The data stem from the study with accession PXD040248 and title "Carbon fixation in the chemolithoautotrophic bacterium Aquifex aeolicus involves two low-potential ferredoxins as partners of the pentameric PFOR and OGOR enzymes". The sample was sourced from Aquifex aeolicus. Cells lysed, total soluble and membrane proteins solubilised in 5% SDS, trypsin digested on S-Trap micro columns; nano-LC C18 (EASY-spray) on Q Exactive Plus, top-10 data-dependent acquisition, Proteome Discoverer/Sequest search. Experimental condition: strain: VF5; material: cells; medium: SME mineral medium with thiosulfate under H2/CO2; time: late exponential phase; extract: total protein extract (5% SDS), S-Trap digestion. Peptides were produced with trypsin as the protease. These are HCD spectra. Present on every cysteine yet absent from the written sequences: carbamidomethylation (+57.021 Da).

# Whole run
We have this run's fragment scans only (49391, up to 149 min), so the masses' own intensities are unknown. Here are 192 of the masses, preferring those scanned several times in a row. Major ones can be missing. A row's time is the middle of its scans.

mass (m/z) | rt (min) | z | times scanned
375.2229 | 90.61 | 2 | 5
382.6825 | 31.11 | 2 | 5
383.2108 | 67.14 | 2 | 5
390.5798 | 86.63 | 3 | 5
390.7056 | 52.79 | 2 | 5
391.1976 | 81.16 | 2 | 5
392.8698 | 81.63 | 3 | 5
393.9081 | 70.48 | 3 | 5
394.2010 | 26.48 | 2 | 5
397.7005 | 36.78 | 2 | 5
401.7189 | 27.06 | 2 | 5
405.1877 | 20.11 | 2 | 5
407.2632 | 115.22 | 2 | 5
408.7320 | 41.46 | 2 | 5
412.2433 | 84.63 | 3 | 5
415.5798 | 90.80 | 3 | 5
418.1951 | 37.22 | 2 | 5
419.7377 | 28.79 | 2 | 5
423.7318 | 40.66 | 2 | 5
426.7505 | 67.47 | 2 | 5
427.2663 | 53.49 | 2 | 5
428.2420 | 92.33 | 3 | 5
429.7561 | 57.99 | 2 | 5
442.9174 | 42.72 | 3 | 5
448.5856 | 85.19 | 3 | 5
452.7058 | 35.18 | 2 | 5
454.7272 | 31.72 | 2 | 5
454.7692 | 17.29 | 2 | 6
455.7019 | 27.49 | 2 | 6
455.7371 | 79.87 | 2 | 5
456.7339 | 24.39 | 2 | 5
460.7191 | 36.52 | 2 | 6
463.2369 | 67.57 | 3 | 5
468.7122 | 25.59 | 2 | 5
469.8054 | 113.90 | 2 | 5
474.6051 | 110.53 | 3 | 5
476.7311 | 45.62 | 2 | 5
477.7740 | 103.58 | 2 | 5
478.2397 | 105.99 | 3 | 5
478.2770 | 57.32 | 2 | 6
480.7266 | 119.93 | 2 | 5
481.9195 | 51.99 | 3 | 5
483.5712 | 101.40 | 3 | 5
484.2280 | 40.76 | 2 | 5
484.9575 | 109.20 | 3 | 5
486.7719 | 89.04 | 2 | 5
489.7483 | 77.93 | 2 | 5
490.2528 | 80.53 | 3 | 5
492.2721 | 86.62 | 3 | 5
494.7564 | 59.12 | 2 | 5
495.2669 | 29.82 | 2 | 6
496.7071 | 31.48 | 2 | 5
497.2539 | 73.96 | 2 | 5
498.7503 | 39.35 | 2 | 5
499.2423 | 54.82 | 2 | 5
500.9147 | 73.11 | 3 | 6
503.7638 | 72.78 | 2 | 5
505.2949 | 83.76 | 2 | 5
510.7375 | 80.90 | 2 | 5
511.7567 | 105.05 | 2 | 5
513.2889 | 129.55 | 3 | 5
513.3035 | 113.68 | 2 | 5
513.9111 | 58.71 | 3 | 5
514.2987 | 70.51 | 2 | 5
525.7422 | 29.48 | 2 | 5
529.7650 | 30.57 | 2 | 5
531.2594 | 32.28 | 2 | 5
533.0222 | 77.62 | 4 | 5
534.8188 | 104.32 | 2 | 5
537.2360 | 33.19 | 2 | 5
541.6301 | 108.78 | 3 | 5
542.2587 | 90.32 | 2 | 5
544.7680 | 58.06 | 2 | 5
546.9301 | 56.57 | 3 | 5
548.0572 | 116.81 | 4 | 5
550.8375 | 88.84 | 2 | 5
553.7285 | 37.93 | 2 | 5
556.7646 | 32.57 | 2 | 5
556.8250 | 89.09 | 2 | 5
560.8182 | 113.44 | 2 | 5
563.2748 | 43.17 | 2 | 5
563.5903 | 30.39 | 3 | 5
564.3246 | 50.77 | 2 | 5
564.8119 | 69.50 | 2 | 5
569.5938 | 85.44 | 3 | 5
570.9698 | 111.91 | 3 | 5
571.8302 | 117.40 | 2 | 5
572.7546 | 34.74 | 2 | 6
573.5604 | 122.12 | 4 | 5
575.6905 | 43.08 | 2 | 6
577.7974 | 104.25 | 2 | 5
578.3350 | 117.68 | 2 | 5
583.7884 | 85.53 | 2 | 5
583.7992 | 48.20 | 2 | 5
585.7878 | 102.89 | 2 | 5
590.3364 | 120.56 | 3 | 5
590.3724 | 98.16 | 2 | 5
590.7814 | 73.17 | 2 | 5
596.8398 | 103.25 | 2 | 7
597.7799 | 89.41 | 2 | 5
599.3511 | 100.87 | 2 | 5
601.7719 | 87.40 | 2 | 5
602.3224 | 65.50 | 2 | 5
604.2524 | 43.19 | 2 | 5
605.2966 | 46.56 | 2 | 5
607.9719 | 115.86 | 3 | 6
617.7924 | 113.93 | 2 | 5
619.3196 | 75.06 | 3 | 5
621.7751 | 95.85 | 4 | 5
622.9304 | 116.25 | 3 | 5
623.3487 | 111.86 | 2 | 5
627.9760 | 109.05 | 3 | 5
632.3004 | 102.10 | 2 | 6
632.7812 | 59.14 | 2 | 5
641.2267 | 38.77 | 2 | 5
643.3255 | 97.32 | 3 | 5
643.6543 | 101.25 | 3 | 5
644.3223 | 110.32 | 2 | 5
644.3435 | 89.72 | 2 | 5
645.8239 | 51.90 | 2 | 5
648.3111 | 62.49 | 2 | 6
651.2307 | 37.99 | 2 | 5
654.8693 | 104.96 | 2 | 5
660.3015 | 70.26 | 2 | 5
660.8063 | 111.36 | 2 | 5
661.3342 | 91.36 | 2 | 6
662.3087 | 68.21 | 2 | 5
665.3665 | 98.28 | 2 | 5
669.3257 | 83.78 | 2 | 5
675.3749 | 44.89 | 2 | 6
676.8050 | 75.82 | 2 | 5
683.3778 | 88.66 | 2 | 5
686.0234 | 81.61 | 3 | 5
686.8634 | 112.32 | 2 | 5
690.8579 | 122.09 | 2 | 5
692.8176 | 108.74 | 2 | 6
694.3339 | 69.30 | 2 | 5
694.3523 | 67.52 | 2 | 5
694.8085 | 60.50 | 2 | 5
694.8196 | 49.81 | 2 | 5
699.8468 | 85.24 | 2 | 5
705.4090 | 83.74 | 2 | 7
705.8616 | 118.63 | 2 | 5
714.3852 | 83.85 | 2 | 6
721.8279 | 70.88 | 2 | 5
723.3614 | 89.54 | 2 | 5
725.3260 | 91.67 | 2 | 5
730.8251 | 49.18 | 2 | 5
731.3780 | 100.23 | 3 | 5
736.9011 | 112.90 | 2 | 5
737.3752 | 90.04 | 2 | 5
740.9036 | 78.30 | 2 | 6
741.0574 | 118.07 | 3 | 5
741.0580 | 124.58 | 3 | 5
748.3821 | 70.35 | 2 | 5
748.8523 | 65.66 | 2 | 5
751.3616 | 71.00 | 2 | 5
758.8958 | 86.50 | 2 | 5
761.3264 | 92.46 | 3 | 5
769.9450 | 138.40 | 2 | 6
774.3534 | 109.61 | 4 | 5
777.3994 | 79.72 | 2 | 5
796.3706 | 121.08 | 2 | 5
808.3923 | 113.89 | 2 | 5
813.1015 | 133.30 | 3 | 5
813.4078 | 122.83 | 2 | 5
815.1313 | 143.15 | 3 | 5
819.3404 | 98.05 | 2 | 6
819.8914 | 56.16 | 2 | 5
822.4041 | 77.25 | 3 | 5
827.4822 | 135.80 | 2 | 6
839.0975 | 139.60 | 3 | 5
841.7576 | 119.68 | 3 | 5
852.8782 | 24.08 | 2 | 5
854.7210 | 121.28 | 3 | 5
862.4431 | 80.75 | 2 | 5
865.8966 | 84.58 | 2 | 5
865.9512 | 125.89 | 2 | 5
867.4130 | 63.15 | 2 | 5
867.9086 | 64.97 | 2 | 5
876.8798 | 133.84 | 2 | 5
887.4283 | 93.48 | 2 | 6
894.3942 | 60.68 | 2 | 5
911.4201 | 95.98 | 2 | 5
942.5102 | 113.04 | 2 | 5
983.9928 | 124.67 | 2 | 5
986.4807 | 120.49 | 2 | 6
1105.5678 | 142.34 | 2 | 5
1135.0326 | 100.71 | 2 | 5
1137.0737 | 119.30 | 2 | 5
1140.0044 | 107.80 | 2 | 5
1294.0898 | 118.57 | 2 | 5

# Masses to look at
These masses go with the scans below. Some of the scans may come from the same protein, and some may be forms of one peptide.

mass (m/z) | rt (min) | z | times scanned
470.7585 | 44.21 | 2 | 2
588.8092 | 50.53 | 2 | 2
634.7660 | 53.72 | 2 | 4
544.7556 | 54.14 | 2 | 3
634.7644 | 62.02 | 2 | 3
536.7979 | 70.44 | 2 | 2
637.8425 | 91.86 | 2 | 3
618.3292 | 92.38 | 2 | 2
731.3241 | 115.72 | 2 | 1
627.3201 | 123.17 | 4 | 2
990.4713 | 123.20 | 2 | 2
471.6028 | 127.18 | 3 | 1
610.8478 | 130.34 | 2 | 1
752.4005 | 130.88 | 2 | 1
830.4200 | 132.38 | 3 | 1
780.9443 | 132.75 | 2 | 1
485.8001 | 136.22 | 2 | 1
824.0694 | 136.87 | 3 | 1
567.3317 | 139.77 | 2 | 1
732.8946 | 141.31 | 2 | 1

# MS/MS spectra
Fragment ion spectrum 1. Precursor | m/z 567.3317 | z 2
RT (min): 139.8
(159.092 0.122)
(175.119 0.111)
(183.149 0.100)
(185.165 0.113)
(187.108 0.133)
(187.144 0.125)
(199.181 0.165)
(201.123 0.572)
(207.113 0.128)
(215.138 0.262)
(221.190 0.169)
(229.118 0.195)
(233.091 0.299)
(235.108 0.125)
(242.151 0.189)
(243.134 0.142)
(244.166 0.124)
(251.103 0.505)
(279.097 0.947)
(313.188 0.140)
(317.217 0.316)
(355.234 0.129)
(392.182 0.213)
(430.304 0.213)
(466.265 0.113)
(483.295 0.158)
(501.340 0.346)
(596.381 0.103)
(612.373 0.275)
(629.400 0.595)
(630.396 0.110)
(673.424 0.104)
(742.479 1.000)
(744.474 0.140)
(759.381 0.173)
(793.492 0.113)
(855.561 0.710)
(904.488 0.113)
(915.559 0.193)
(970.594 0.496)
Putative IDs:
1. YDILQALGIK (secure, 99%)
From: Histidine--tRNA ligase (hisS, O66522)
Peak annotations: {"int DI-CO": 201.123, "int DI": 229.118, "int LQ": 242.151, "a2": 251.103, "b2": 279.097, "int LQA": 313.188, "y3": 317.217, "int ILQ": 355.234, "b3": 392.182, "y4": 430.304, "y5": 501.340, "y6-NH3": 612.373, "y6": 629.400, "y7": 742.479, "y8": 855.561, "y9": 970.594}

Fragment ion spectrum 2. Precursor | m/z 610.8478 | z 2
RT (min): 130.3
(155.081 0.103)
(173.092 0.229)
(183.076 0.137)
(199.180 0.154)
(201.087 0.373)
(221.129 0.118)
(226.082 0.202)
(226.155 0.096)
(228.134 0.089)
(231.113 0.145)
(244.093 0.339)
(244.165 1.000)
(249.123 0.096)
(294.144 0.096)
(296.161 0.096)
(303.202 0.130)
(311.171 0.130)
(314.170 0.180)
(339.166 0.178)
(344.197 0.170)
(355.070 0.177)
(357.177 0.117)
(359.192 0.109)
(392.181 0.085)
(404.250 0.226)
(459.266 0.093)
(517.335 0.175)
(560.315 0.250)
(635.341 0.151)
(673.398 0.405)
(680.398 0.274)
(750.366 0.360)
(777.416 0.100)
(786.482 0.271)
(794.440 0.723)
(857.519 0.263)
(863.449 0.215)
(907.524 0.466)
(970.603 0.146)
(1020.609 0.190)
Putative IDs:
1. EALLNYLTGVK (secure, 99%)
From: Histidine--tRNA ligase (hisS, O66522)
Peak annotations: {"a2": 173.092, "b2-H2O": 183.076, "b2": 201.087, "b3-H2O": 296.161, "y3": 303.202, "b3": 314.170, "y4": 404.250, "y5": 517.335, "y6": 680.398, "y7-NH3": 777.416, "y7": 794.440, "y8": 907.524, "y9": 1020.609}
Probably mixed in: FTLAILTVQGR, charge 2, m/z 609.86; its peaks: b2 249.123, y4 459.266, y5 560.315, y6 673.398, y7 786.482, y8 857.519, y9 970.603

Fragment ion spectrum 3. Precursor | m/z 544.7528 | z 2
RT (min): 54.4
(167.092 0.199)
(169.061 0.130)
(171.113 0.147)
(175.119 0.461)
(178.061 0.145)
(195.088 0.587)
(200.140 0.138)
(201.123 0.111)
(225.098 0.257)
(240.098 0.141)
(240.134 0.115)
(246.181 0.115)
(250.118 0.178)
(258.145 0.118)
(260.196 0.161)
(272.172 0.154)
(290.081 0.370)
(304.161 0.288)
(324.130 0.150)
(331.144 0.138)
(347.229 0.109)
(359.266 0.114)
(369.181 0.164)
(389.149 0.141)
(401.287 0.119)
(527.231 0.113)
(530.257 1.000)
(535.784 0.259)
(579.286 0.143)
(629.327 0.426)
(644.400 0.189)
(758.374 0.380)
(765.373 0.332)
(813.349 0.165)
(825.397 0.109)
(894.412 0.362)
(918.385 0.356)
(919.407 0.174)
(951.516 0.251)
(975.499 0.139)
Putative IDs:
1. GLCEVPEER (probable, 90%)
From: Transcriptional regulator (DegT/DnrJ/Eryc1 family) (degT, O67617)
Peak annotations: {"b2": 171.113, "y1": 175.119, "y2": 304.161, "b3": 331.144, "int CEV": 389.149, "y4": 530.257, "y5": 629.327, "y6": 758.374}

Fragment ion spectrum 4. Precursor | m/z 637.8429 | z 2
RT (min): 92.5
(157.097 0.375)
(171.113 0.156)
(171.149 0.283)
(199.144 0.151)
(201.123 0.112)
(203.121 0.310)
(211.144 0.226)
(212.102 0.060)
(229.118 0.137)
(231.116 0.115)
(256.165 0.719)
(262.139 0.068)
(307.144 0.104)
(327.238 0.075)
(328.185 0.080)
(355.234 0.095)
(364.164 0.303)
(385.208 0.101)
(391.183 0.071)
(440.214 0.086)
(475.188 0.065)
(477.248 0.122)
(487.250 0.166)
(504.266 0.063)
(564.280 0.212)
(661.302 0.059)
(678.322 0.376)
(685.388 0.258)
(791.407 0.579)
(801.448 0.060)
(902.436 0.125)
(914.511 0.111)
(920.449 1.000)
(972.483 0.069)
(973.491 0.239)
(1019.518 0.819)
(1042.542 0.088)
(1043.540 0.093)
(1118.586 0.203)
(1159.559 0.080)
Putative IDs:
1. GVVVEINSLGCK (secure, 99%)
From: Histidine--tRNA ligase (hisS, O66522)
Peak annotations: {"b2": 157.097, "int LG": 171.113, "int VV-CO": 171.149, "int VV": 199.144, "int SL": 201.123, "int VE": 229.118, "b3": 256.165, "y2": 307.144, "a4": 327.238, "int VVE": 328.185, "b4": 355.234, "y3": 364.164, "y4": 477.248, "y5": 564.280, "y6-NH3": 661.302, "y6": 678.322, "y7": 791.407, "y8-H2O": 902.436, "y8": 920.449, "y9": 1019.518, "y10": 1118.586}

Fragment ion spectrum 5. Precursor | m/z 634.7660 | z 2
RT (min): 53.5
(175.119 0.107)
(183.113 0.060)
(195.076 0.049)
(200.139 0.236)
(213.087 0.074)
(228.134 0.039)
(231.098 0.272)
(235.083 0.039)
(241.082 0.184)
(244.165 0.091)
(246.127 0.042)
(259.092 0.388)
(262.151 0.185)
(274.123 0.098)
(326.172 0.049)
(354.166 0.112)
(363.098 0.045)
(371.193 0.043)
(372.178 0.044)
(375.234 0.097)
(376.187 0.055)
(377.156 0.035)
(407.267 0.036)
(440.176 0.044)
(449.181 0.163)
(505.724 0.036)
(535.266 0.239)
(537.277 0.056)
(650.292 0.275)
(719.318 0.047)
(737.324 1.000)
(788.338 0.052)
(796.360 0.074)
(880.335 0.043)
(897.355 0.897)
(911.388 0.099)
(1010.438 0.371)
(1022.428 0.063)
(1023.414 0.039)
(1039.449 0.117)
Putative IDs:
1. EELCSDCISR (secure, 99%)
From: Histidine--tRNA ligase (hisS, O66522)
Peak annotations: {"y1": 175.119, "a2": 231.098, "b2-H2O": 241.082, "int LC-CO": 246.127, "b2": 259.092, "y2": 262.151, "int LC": 274.123, "b3-H2O": 354.166, "int CSD": 363.098, "b3": 372.178, "y3": 375.234, "y7-H2O^2+": 440.176, "y7^2+": 449.181, "y8^2+": 505.724, "y4": 535.266, "y5": 650.292, "y6-H2O": 719.318, "y6": 737.324, "y7-NH3": 880.335, "y7": 897.355, "y8": 1010.438}

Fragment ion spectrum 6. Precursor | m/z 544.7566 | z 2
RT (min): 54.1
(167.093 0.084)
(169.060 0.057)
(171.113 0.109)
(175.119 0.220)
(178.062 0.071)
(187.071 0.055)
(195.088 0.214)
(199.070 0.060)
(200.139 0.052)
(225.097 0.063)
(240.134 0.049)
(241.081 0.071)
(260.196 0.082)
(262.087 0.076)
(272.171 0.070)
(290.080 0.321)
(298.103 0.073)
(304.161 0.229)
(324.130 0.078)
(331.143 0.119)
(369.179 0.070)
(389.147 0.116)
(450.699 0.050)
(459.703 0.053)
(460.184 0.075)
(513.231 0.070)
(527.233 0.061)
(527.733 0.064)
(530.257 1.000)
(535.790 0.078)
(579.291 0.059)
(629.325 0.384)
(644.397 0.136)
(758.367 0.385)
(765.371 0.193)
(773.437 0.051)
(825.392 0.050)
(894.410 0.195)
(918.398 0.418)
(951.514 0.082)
Same precursor as scan 3 and at about the same time. The peaks in common include scan 3's b2, b3, y1, y2, y4, y5 and y6.
Putative IDs:
1. GLCEVPEER (secure, 99%)
From: Transcriptional regulator (DegT/DnrJ/Eryc1 family) (degT, O67617)
Peak annotations: {"b2": 171.113, "y1": 175.119, "int CE-CO": 262.087, "int CE": 290.080, "y2": 304.161, "b3": 331.143, "int CEV": 389.147, "y7-H2O^2+": 450.699, "y7^2+": 459.703, "b4": 460.184, "y4-NH3": 513.231, "y4": 530.257, "y5": 629.325, "y6": 758.367, "y7": 918.398}

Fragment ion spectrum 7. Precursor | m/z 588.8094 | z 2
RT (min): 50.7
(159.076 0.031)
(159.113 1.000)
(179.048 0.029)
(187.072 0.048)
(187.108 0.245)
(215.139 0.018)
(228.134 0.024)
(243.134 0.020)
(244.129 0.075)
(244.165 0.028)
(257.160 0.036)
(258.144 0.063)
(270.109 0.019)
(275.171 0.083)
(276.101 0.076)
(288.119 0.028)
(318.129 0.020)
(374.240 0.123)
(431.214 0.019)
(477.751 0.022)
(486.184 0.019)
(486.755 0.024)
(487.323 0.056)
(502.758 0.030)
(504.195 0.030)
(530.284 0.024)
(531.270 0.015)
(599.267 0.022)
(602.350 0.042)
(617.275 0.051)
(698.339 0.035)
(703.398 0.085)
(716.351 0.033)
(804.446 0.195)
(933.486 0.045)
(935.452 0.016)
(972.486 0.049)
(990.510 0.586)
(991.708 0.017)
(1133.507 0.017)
Putative IDs:
1. SVGETTDIVQK (secure, 99%)
From: Histidine--tRNA ligase (hisS, O66522)
Peak annotations: {"int GE-CO": 159.076, "a2": 159.113, "int GE": 187.072, "b2": 187.108, "int VQ": 228.134, "b3": 244.129, "y2-H2O": 257.160, "y2-NH3": 258.144, "int GET-H2O": 270.109, "y2": 275.171, "int GET": 288.119, "int TTD": 318.129, "y3": 374.240, "int TTDI": 431.214, "y9-H2O^2+": 486.755, "y4": 487.323, "y5": 602.350, "y6": 703.398, "y7": 804.446, "y8": 933.486, "y9": 990.510}

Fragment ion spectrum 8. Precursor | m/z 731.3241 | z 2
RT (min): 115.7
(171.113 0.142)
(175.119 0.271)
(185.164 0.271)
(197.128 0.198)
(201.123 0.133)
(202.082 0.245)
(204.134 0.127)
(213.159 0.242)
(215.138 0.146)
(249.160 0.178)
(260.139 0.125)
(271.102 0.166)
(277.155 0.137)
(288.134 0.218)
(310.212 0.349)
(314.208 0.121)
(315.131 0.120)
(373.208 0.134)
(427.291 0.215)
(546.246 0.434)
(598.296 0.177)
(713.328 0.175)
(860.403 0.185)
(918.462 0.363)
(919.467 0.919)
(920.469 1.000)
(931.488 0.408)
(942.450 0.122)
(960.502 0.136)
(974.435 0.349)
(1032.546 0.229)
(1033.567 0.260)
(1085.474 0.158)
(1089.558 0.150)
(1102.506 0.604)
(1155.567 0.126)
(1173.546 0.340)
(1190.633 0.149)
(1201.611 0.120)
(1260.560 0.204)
Putative IDs:
1. SNSAQNFDEFFR (secure, 99%)
From: Uncharacterized protein aq_aa20 (aq_aa20, O66411)
Peak annotations: {"y1": 175.119, "b2": 202.082, "b3-H2O": 271.102, "y4": 598.296, "y5": 713.328, "y6": 860.403, "y7": 974.435, "y8-NH3": 1085.474, "y8": 1102.506, "y9": 1173.546, "y10": 1260.560}

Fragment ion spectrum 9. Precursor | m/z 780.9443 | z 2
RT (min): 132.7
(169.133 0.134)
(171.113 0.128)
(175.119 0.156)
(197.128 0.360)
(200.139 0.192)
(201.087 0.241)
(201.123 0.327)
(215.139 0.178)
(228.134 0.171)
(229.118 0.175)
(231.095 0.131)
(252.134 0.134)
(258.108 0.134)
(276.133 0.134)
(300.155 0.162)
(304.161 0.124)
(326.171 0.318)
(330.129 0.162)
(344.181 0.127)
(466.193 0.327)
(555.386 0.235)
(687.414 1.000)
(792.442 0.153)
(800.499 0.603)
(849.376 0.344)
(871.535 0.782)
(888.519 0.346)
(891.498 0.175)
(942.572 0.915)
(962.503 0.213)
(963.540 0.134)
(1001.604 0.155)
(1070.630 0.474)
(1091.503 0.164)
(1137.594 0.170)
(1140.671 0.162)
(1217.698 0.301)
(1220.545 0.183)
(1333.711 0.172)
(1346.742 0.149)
Putative IDs:
1. ITEFQAAIGTLQLR (secure, 99%)
From: Transcriptional regulator (DegT/DnrJ/Eryc1 family) (degT, O67617)
Peak annotations: {"y1": 175.119, "b2-H2O": 197.128, "b2": 215.139, "int TE": 231.095, "int FQ": 276.133, "b3-H2O": 326.171, "b3": 344.181, "y6": 687.414, "y7": 800.499, "y8": 871.535, "y9": 942.572, "y10": 1070.630, "y11": 1217.698, "y12": 1346.742}
Probably mixed in: GIGLEELGIEMDER, charge 2, m/z 780.88; its peaks: b2 171.113, b3 228.134, y2 304.161, y7 849.376, y9 1091.503, y10 1220.545

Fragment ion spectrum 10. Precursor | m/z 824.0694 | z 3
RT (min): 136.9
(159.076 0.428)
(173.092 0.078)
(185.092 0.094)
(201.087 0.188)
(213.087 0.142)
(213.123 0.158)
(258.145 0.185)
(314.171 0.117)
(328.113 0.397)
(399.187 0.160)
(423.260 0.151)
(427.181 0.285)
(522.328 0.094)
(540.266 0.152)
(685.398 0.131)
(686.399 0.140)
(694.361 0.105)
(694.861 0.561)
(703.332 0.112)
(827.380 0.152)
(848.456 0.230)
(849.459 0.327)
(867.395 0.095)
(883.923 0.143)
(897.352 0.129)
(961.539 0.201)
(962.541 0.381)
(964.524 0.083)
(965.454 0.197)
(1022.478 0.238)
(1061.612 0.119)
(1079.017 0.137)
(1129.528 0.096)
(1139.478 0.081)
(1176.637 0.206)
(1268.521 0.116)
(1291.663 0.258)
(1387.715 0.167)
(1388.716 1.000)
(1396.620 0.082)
Putative IDs:
1. EALLNYLTGVKEELCSDCISR (secure, 99%)
From: Histidine--tRNA ligase (hisS, O66522)
Peak annotations: {"a2": 173.092, "b2": 201.087, "int TGV": 258.145, "b3": 314.171, "y14^2+": 827.380, "y15^2+": 883.923, "y7": 897.352, "y16^2+": 965.454, "y17^2+": 1022.478, "y18^2+": 1079.017, "y9": 1139.478, "y10": 1268.521, "y11": 1396.620}

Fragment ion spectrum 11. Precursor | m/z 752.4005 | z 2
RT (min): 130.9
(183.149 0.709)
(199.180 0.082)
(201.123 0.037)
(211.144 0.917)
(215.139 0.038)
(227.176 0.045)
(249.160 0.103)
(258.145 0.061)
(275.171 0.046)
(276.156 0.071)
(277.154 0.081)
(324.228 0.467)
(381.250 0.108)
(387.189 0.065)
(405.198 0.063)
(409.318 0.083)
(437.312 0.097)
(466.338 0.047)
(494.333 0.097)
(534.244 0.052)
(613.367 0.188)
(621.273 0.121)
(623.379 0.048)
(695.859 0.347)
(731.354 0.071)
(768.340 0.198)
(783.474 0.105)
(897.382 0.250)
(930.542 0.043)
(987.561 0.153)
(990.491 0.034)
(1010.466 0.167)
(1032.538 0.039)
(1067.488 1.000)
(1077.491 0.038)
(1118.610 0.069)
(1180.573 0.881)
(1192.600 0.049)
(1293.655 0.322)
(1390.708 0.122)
Putative IDs:
1. IPIIGLEFSEEEK (secure, 99%)
From: Transcriptional regulator (DegT/DnrJ/Eryc1 family) (degT, O67617)
Peak annotations: {"a2": 183.149, "int II-CO": 199.180, "b2": 211.144, "int II": 227.176, "y2-H2O": 258.145, "y2": 276.156, "b3": 324.228, "int PIIG": 381.250, "y3-H2O": 387.189, "y3": 405.198, "a4": 409.318, "b4": 437.312, "a5": 466.338, "b5": 494.333, "y4": 534.244, "y5": 621.273, "int PIIGLE": 623.379, "y12^2+": 695.859, "y6": 768.340, "y7": 897.382, "y8": 1010.466, "y9": 1067.488, "y10": 1180.573, "y11": 1293.655, "y12": 1390.708}

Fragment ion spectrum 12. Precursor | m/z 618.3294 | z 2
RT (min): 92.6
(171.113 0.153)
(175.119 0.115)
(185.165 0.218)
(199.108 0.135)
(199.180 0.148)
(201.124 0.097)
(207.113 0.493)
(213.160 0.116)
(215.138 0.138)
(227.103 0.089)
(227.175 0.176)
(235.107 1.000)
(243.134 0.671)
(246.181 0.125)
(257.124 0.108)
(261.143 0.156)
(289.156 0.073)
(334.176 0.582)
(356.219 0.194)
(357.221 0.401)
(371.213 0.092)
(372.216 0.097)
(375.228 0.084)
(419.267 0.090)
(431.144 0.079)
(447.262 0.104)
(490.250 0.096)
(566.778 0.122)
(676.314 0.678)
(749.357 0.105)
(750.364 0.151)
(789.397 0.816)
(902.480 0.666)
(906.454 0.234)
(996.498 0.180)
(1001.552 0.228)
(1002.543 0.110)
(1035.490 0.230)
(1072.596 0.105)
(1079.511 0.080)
Putative IDs:
1. YAVIIGEDEVK (secure, 99%)
From: Histidine--tRNA ligase (hisS, O66522)
Peak annotations: {"int AV": 171.113, "int VI-CO": 185.165, "int II-CO": 199.180, "a2": 207.113, "int VI": 213.160, "int II": 227.175, "b2": 235.107, "y2": 246.181, "b3": 334.176, "a4": 419.267, "int GEDE": 431.144, "b4": 447.262, "y4": 490.250, "y6": 676.314, "y7": 789.397, "y8": 902.480, "y9": 1001.552, "y10": 1072.596}

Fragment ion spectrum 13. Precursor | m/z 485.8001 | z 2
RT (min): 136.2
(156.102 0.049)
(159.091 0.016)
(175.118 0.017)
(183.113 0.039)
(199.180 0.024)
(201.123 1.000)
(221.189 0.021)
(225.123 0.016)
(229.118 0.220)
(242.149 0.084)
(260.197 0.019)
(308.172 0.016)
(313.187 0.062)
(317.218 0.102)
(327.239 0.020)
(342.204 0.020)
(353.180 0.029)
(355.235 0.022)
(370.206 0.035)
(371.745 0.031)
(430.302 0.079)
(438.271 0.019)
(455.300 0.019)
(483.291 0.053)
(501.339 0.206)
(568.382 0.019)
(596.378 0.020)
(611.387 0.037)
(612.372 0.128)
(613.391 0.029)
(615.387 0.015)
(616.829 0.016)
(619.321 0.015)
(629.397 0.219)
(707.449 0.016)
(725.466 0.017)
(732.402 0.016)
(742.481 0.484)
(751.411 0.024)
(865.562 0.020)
Relative to scan 1, this peptide measures about 163.06 Da lighter. The peaks in common include scan 1's y3, y4, y5, y6 and y7. Shifted by that mass: that scan's b3 to 229.118 (b2 here).
Putative IDs:
1. DILQALGIK (secure, 99%)
From: Histidine--tRNA ligase (hisS, O66522)
Peak annotations: {"a2": 201.123, "b2": 229.118, "int LQ": 242.149, "y2": 260.197, "int LQA": 313.187, "y3": 317.218, "b3": 342.204, "int ILQ": 355.235, "int QALG": 370.206, "y7^2+": 371.745, "y4": 430.302, "y5": 501.339, "y6-NH3": 612.372, "y6": 629.397, "y7": 742.481}

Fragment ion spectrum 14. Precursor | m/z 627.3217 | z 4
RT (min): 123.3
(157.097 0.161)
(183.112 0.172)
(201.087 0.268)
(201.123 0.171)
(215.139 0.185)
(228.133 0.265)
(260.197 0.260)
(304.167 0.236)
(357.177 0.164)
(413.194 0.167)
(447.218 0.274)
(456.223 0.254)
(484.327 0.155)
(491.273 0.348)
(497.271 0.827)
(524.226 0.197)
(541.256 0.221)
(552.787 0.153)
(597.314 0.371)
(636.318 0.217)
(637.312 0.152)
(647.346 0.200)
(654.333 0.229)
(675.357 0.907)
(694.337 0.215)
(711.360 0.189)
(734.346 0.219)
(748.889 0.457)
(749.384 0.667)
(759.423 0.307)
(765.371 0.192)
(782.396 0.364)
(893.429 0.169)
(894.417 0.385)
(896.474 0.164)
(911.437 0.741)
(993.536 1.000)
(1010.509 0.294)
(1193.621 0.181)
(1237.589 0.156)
Putative IDs:
1. QFHQIGAEVFGVAEPHADAEIIK (secure, 99%)
From: Histidine--tRNA ligase (hisS, O66522)
Peak annotations: {"int GV": 157.097, "int AE": 201.087, "int GVA": 228.133, "y2": 260.197, "int VFG": 304.167, "int GAEV": 357.177, "b3": 413.194, "b8-H2O^2+": 447.218, "b8^2+": 456.223, "y9^2+": 497.271, "b4-NH3": 524.226, "b4": 541.256, "y10-H2O^2+": 552.787, "y11^2+": 597.314, "b5-H2O": 636.318, "b5-NH3": 637.312, "b5": 654.333, "y13^2+": 675.357, "b6-NH3": 694.337, "b6": 711.360, "y14^2+": 748.889, "y7": 759.423, "b7-NH3": 765.371, "b7": 782.396, "b8-H2O": 893.429, "b8-NH3": 894.417, "y8": 896.474, "b8": 911.437, "y9": 993.536, "b9": 1010.509, "y11": 1193.621}

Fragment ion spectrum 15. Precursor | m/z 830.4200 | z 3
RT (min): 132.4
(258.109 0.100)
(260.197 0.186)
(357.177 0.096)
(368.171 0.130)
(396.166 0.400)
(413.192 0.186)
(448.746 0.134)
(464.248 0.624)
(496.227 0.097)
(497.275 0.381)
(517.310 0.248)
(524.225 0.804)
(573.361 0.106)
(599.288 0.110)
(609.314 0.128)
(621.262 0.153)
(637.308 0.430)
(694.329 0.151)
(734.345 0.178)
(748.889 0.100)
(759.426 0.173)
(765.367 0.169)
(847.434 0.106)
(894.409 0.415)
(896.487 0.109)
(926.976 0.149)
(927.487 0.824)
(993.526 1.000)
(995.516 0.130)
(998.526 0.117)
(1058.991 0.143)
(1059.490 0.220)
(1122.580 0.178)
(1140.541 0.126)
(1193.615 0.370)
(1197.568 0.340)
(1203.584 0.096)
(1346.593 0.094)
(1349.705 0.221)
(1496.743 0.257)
Relative to scan 14, this peptide measures about 17.02 Da lighter. The peaks in common include that scan's y2, y7, y8, y9, y9^2+, y11 and y14^2+. Moved by the same mass: scan 14's b3 to 396.166, b4 to 524.225, b5 to 637.308, b6 to 694.329, b7 to 765.367.
Putative IDs:
1. [Gln->pyro-Glu]-QFHQIGAEVFGVAEPHADAEIIK (secure, 99%)
From: Histidine--tRNA ligase (hisS, O66522)
Peak annotations: {"int GAE": 258.109, "y2": 260.197, "int GAEV": 357.177, "a3": 368.171, "b3": 396.166, "int FHQ": 413.192, "y8^2+": 448.746, "a4": 496.227, "y9^2+": 497.275, "b4": 524.225, "y5": 573.361, "b11^2+": 599.288, "a5": 609.314, "int PHADAE": 621.262, "b5": 637.308, "b6": 694.329, "y14^2+": 748.889, "y7": 759.426, "b7": 765.367, "b8": 894.409, "y8": 896.487, "y18^2+": 926.976, "y9": 993.526, "b20^2+": 1058.991, "b20^2+ isotope": 1059.490, "y10": 1122.580, "b10": 1140.541, "y11": 1193.615, "b11": 1197.568, "y13": 1349.705}

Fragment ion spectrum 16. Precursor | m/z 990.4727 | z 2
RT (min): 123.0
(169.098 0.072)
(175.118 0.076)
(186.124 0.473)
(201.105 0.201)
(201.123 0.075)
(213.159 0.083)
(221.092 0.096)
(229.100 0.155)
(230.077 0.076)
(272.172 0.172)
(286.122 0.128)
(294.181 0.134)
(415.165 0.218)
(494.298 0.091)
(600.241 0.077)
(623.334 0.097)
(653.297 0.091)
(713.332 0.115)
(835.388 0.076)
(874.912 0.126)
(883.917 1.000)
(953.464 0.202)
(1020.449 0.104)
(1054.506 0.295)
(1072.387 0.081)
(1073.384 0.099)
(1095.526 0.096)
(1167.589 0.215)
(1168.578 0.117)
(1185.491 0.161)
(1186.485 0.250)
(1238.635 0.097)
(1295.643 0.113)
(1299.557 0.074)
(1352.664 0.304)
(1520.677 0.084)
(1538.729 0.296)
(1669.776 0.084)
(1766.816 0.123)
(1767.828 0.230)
Putative IDs:
1. NVPMGEGGALTTNDESLFK (secure, 99%)
From: Transcriptional regulator (DegT/DnrJ/Eryc1 family) (degT, O67617)
Peak annotations: {"a2": 186.124, "int PM-CO": 201.105, "int SL": 201.123, "int PM": 229.100, "int ND": 230.077, "int PMG": 286.122, "y2": 294.181, "int PMGE": 415.165, "y4": 494.298, "y5": 623.334, "y16^2+": 835.388, "y17-H2O^2+": 874.912, "y17^2+": 883.917, "y8": 953.464, "y9": 1054.506, "y10": 1167.589, "y11": 1238.635, "y12": 1295.643, "y13": 1352.664, "y15": 1538.729, "y16": 1669.776, "y17": 1766.816, "y17 isotope": 1767.828}

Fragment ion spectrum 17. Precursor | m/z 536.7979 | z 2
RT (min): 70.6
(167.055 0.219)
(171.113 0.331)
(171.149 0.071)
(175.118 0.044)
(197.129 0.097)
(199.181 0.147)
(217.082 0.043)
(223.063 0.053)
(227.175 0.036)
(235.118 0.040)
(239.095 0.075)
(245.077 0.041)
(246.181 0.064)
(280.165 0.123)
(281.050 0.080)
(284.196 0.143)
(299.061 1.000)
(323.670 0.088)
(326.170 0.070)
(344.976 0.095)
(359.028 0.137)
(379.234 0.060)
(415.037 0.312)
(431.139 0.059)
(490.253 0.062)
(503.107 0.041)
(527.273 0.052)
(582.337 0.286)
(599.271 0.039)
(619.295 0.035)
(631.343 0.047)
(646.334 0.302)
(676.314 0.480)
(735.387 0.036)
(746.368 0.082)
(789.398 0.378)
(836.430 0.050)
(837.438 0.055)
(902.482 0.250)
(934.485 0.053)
Relative to scan 12, the neutral mass is about 163.06 Da lighter. Recurring here: scan 12's y2, y4, y6, y7 and y8. Shifted by that mass: scan 12's b3 to 171.113 (b2 here), b4 to 284.196 (b3 here).
Putative IDs:
1. AVIIGEDEVK (secure, 99%)
From: Histidine--tRNA ligase (hisS, O66522)
Peak annotations: {"b2": 171.113, "y2": 246.181, "b3": 284.196, "int GEDE": 431.139, "y4": 490.253, "y5": 619.295, "y6": 676.314, "y7": 789.398, "y8": 902.482}

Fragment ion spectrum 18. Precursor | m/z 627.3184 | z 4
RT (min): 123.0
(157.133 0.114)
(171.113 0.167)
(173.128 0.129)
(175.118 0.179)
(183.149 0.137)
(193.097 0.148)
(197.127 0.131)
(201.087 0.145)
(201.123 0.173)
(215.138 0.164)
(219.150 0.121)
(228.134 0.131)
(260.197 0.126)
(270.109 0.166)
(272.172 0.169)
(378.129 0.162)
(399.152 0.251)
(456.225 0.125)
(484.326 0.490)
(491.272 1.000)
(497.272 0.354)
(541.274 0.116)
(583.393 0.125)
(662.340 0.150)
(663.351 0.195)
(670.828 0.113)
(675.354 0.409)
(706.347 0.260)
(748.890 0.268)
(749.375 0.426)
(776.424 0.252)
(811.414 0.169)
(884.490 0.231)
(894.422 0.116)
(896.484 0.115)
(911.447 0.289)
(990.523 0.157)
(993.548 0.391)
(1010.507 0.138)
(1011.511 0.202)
The same precursor as scan 14 and at about the same time. Recurring here: scan 14's b8^2+, b9, y2, y8, y9, y9^2+, y13^2+ and y14^2+.
Putative IDs:
1. QFHQIGAEVFGVAEPHADAEIIK (probable, 85%)
2. other (outside chance, 15%)
From: Histidine--tRNA ligase (hisS, O66522)
Peak annotations: {"int GVA": 228.134, "y2": 260.197, "b8^2+": 456.225, "y9^2+": 497.272, "y13^2+": 675.354, "y14^2+": 748.890, "b8-NH3": 894.422, "y8": 896.484, "b8": 911.447, "y9": 993.548, "b9": 1010.507}

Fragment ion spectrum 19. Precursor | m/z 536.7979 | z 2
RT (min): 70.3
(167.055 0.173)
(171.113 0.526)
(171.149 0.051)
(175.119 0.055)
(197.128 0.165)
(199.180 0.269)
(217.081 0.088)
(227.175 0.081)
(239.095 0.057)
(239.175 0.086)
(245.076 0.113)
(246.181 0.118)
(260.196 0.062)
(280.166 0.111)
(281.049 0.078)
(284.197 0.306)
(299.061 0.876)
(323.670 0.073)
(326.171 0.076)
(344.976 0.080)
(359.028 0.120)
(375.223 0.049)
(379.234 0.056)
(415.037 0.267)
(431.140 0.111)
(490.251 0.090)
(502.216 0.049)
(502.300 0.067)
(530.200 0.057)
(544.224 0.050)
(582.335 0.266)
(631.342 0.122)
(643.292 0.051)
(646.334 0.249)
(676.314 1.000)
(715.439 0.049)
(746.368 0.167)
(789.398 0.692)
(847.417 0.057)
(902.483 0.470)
Same precursor as scan 17 and at about the same time. Recurring here: that scan's b2, b3, y2, y4, y6, y7 and y8.
Putative IDs:
1. AVIIGEDEVK (secure, 99%)
From: Histidine--tRNA ligase (hisS, O66522)
Peak annotations: {"b2": 171.113, "int II-CO": 199.180, "int ED-CO": 217.081, "int II": 227.175, "int ED": 245.076, "y2": 246.181, "b3": 284.197, "y3": 375.223, "int GEDE": 431.140, "y4": 490.251, "y6": 676.314, "y7": 789.398, "y8": 902.483}

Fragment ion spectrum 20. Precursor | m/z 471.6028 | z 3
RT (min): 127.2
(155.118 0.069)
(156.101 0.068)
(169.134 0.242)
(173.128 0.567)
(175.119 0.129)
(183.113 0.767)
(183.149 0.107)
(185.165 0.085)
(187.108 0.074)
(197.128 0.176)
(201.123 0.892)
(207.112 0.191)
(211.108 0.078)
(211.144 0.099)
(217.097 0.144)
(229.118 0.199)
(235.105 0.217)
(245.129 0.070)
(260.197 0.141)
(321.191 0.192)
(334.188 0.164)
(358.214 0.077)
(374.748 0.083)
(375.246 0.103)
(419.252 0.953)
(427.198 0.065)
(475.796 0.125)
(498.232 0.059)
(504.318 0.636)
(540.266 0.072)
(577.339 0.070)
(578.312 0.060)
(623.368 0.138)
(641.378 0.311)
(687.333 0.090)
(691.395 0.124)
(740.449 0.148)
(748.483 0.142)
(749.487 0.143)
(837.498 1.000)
Putative IDs:
1. EVFSIPVHPFLK (secure, 99%)
From: Transcriptional regulator (DegT/DnrJ/Eryc1 family) (degT, O67617)
Peak annotations: {"int PV-CO": 169.134, "int IP-CO": 183.149, "int PV": 197.128, "a2": 201.123, "int FS-CO": 207.112, "b2-H2O": 211.108, "int IP": 211.144, "int FS-H2O": 217.097, "b2": 229.118, "int FS": 235.105, "int PF": 245.129, "y2": 260.197, "y5^2+": 321.191, "int PVH": 334.188, "int PFL": 358.214, "y7^2+": 419.252, "y8^2+": 475.796, "y4": 504.318, "int PVHPF": 578.312, "y5": 641.378, "int PVHPFL": 691.395, "y6": 740.449, "y7": 837.498}

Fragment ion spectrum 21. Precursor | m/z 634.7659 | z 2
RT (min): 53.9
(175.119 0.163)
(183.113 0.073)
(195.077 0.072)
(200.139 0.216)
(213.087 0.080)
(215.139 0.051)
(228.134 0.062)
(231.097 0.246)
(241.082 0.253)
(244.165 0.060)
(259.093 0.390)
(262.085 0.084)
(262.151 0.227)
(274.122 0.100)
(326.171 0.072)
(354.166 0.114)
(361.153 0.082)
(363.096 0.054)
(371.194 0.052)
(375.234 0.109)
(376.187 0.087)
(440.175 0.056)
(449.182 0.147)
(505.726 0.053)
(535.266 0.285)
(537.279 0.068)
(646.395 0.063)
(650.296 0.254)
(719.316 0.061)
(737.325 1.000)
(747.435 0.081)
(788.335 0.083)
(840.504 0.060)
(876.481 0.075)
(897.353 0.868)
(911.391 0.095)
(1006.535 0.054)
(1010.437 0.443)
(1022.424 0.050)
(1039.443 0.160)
The same precursor as scan 5 and at about the same time. The peaks in common include that scan's y3, y4, y5, y6, y7, y7^2+, y8 and y8^2+.
Putative IDs:
1. EELCSDCISR (secure, 99%)
From: Histidine--tRNA ligase (hisS, O66522)
Peak annotations: {"y1": 175.119, "a2": 231.097, "b2-H2O": 241.082, "b2": 259.093, "y2": 262.151, "int LC": 274.122, "b3-H2O": 354.166, "int LCS": 361.153, "int CSD": 363.096, "y3": 375.234, "y7-H2O^2+": 440.175, "y7^2+": 449.182, "y8^2+": 505.726, "y4": 535.266, "y5": 650.296, "y6-H2O": 719.316, "y6": 737.325, "y7": 897.353, "y8": 1010.437}

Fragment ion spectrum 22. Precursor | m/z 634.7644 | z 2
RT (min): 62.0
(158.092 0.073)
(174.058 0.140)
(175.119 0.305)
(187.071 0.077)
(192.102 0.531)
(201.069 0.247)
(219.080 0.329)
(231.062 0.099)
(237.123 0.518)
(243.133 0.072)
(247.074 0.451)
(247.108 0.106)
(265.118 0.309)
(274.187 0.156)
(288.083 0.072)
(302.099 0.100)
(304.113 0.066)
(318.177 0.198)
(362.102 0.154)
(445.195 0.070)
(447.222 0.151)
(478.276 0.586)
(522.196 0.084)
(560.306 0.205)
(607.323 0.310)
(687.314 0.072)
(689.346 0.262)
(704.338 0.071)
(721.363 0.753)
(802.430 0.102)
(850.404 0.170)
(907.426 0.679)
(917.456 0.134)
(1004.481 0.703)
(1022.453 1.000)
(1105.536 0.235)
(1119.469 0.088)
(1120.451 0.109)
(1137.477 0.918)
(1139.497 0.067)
Putative IDs: no reliable match

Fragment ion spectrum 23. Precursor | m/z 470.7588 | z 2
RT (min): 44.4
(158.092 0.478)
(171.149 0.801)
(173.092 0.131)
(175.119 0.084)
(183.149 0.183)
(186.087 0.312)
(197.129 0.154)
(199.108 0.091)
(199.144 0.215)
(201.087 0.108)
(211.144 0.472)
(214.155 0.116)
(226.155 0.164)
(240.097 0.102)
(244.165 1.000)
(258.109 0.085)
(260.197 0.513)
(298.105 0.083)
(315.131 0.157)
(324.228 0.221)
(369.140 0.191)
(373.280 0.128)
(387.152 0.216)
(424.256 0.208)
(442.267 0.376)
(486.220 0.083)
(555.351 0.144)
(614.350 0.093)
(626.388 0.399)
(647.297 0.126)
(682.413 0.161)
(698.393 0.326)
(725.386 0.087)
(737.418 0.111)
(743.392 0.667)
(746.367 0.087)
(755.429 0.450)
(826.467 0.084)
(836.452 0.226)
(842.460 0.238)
Putative IDs:
1. NAEALPTPK (secure, 99%)
From: Transcriptional regulator (DegT/DnrJ/Eryc1 family) (degT, O67617)
Peak annotations: {"a2": 158.092, "int AE-CO": 173.092, "int LP-CO": 183.149, "b2": 186.087, "int PT": 199.108, "int AE": 201.087, "int LP": 211.144, "y2-H2O": 226.155, "y2": 244.165, "b3-NH3": 298.105, "b3": 315.131, "b4-NH3": 369.140, "y4-H2O": 424.256, "y4": 442.267, "y5": 555.351, "y6": 626.388, "y7-H2O": 737.418, "y7": 755.429, "y8": 826.467}

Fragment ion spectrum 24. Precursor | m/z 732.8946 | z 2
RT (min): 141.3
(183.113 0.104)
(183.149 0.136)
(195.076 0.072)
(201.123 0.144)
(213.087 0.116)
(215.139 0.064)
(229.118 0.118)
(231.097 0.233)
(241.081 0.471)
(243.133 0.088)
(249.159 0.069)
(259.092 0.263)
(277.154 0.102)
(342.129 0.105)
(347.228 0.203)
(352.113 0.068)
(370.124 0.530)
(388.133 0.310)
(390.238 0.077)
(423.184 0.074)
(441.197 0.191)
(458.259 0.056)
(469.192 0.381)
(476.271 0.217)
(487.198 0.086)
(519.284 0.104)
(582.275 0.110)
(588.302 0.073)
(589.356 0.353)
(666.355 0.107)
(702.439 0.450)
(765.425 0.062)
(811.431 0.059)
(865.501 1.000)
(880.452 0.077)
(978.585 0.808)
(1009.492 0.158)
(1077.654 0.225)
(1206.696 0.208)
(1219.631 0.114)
Putative IDs:
1. EEEVLYIIESLK (secure, 99%)
From: Transcriptional regulator (DegT/DnrJ/Eryc1 family) (degT, O67617)
Peak annotations: {"int SL-H2O": 183.113, "int SL": 201.123, "int IE-CO": 215.139, "int EV": 229.118, "a2": 231.097, "b2-H2O": 241.081, "int IE": 243.133, "int LY-CO": 249.159, "b2": 259.092, "int LY": 277.154, "y3": 347.228, "b3-H2O": 370.124, "b3": 388.133, "int LYI": 390.238, "y4-H2O": 458.259, "b4-H2O": 469.192, "y4": 476.271, "b4": 487.198, "int YIIE": 519.284, "b5-H2O": 582.275, "y5": 589.356, "y6": 702.439, "y7": 865.501, "y8": 978.585, "y9": 1077.654, "y10": 1206.696}

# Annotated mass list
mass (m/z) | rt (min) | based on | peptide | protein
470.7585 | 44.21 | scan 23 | NAEALPTPK | degT
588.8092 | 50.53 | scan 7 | SVGETTDIVQK | hisS
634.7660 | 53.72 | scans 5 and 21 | EELCSDCISR | hisS
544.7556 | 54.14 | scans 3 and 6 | GLCEVPEER | degT
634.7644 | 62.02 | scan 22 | no label | -
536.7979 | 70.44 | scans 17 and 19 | AVIIGEDEVK | hisS
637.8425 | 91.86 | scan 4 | GVVVEINSLGCK | hisS
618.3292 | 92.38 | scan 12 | YAVIIGEDEVK | hisS
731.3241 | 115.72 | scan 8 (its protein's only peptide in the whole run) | SNSAQNFDEFFR | aq_aa20 (rests on one peptide)
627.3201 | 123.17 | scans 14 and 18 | QFHQIGAEVFGVAEPHADAEIIK | hisS
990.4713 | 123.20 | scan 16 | NVPMGEGGALTTNDESLFK | degT
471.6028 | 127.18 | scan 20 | EVFSIPVHPFLK | degT
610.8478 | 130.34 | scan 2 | EALLNYLTGVK | hisS
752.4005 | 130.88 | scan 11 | IPIIGLEFSEEEK | degT
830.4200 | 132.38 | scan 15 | [Gln->pyro-Glu]-QFHQIGAEVFGVAEPHADAEIIK | hisS
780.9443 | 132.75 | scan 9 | ITEFQAAIGTLQLR | degT
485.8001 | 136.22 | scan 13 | DILQALGIK | hisS
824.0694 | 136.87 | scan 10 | EALLNYLTGVKEELCSDCISR | hisS
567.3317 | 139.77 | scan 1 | YDILQALGIK | hisS
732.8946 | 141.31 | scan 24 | EEEVLYIIESLK | degT

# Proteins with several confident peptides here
- Scans 1, 2, 4, 5, 7, 10, 12, 13, 14, 15, 17, 18, 19 and 21: 10 peptides of Histidine--tRNA ligase (hisS, O66522). These scans cover residues 53-63, 123-145, 148-169, 177-197 and 371-381 of its 403 residues.
- Scans 3, 6, 9, 11, 16, 20, 23 and 24: 7 peptides of Transcriptional regulator (DegT/DnrJ/Eryc1 family) (degT, O67617). These scans cover residues 3-15, 182-200, 218-231, 253-261, 305-313 and 320-343 of its 346 residues.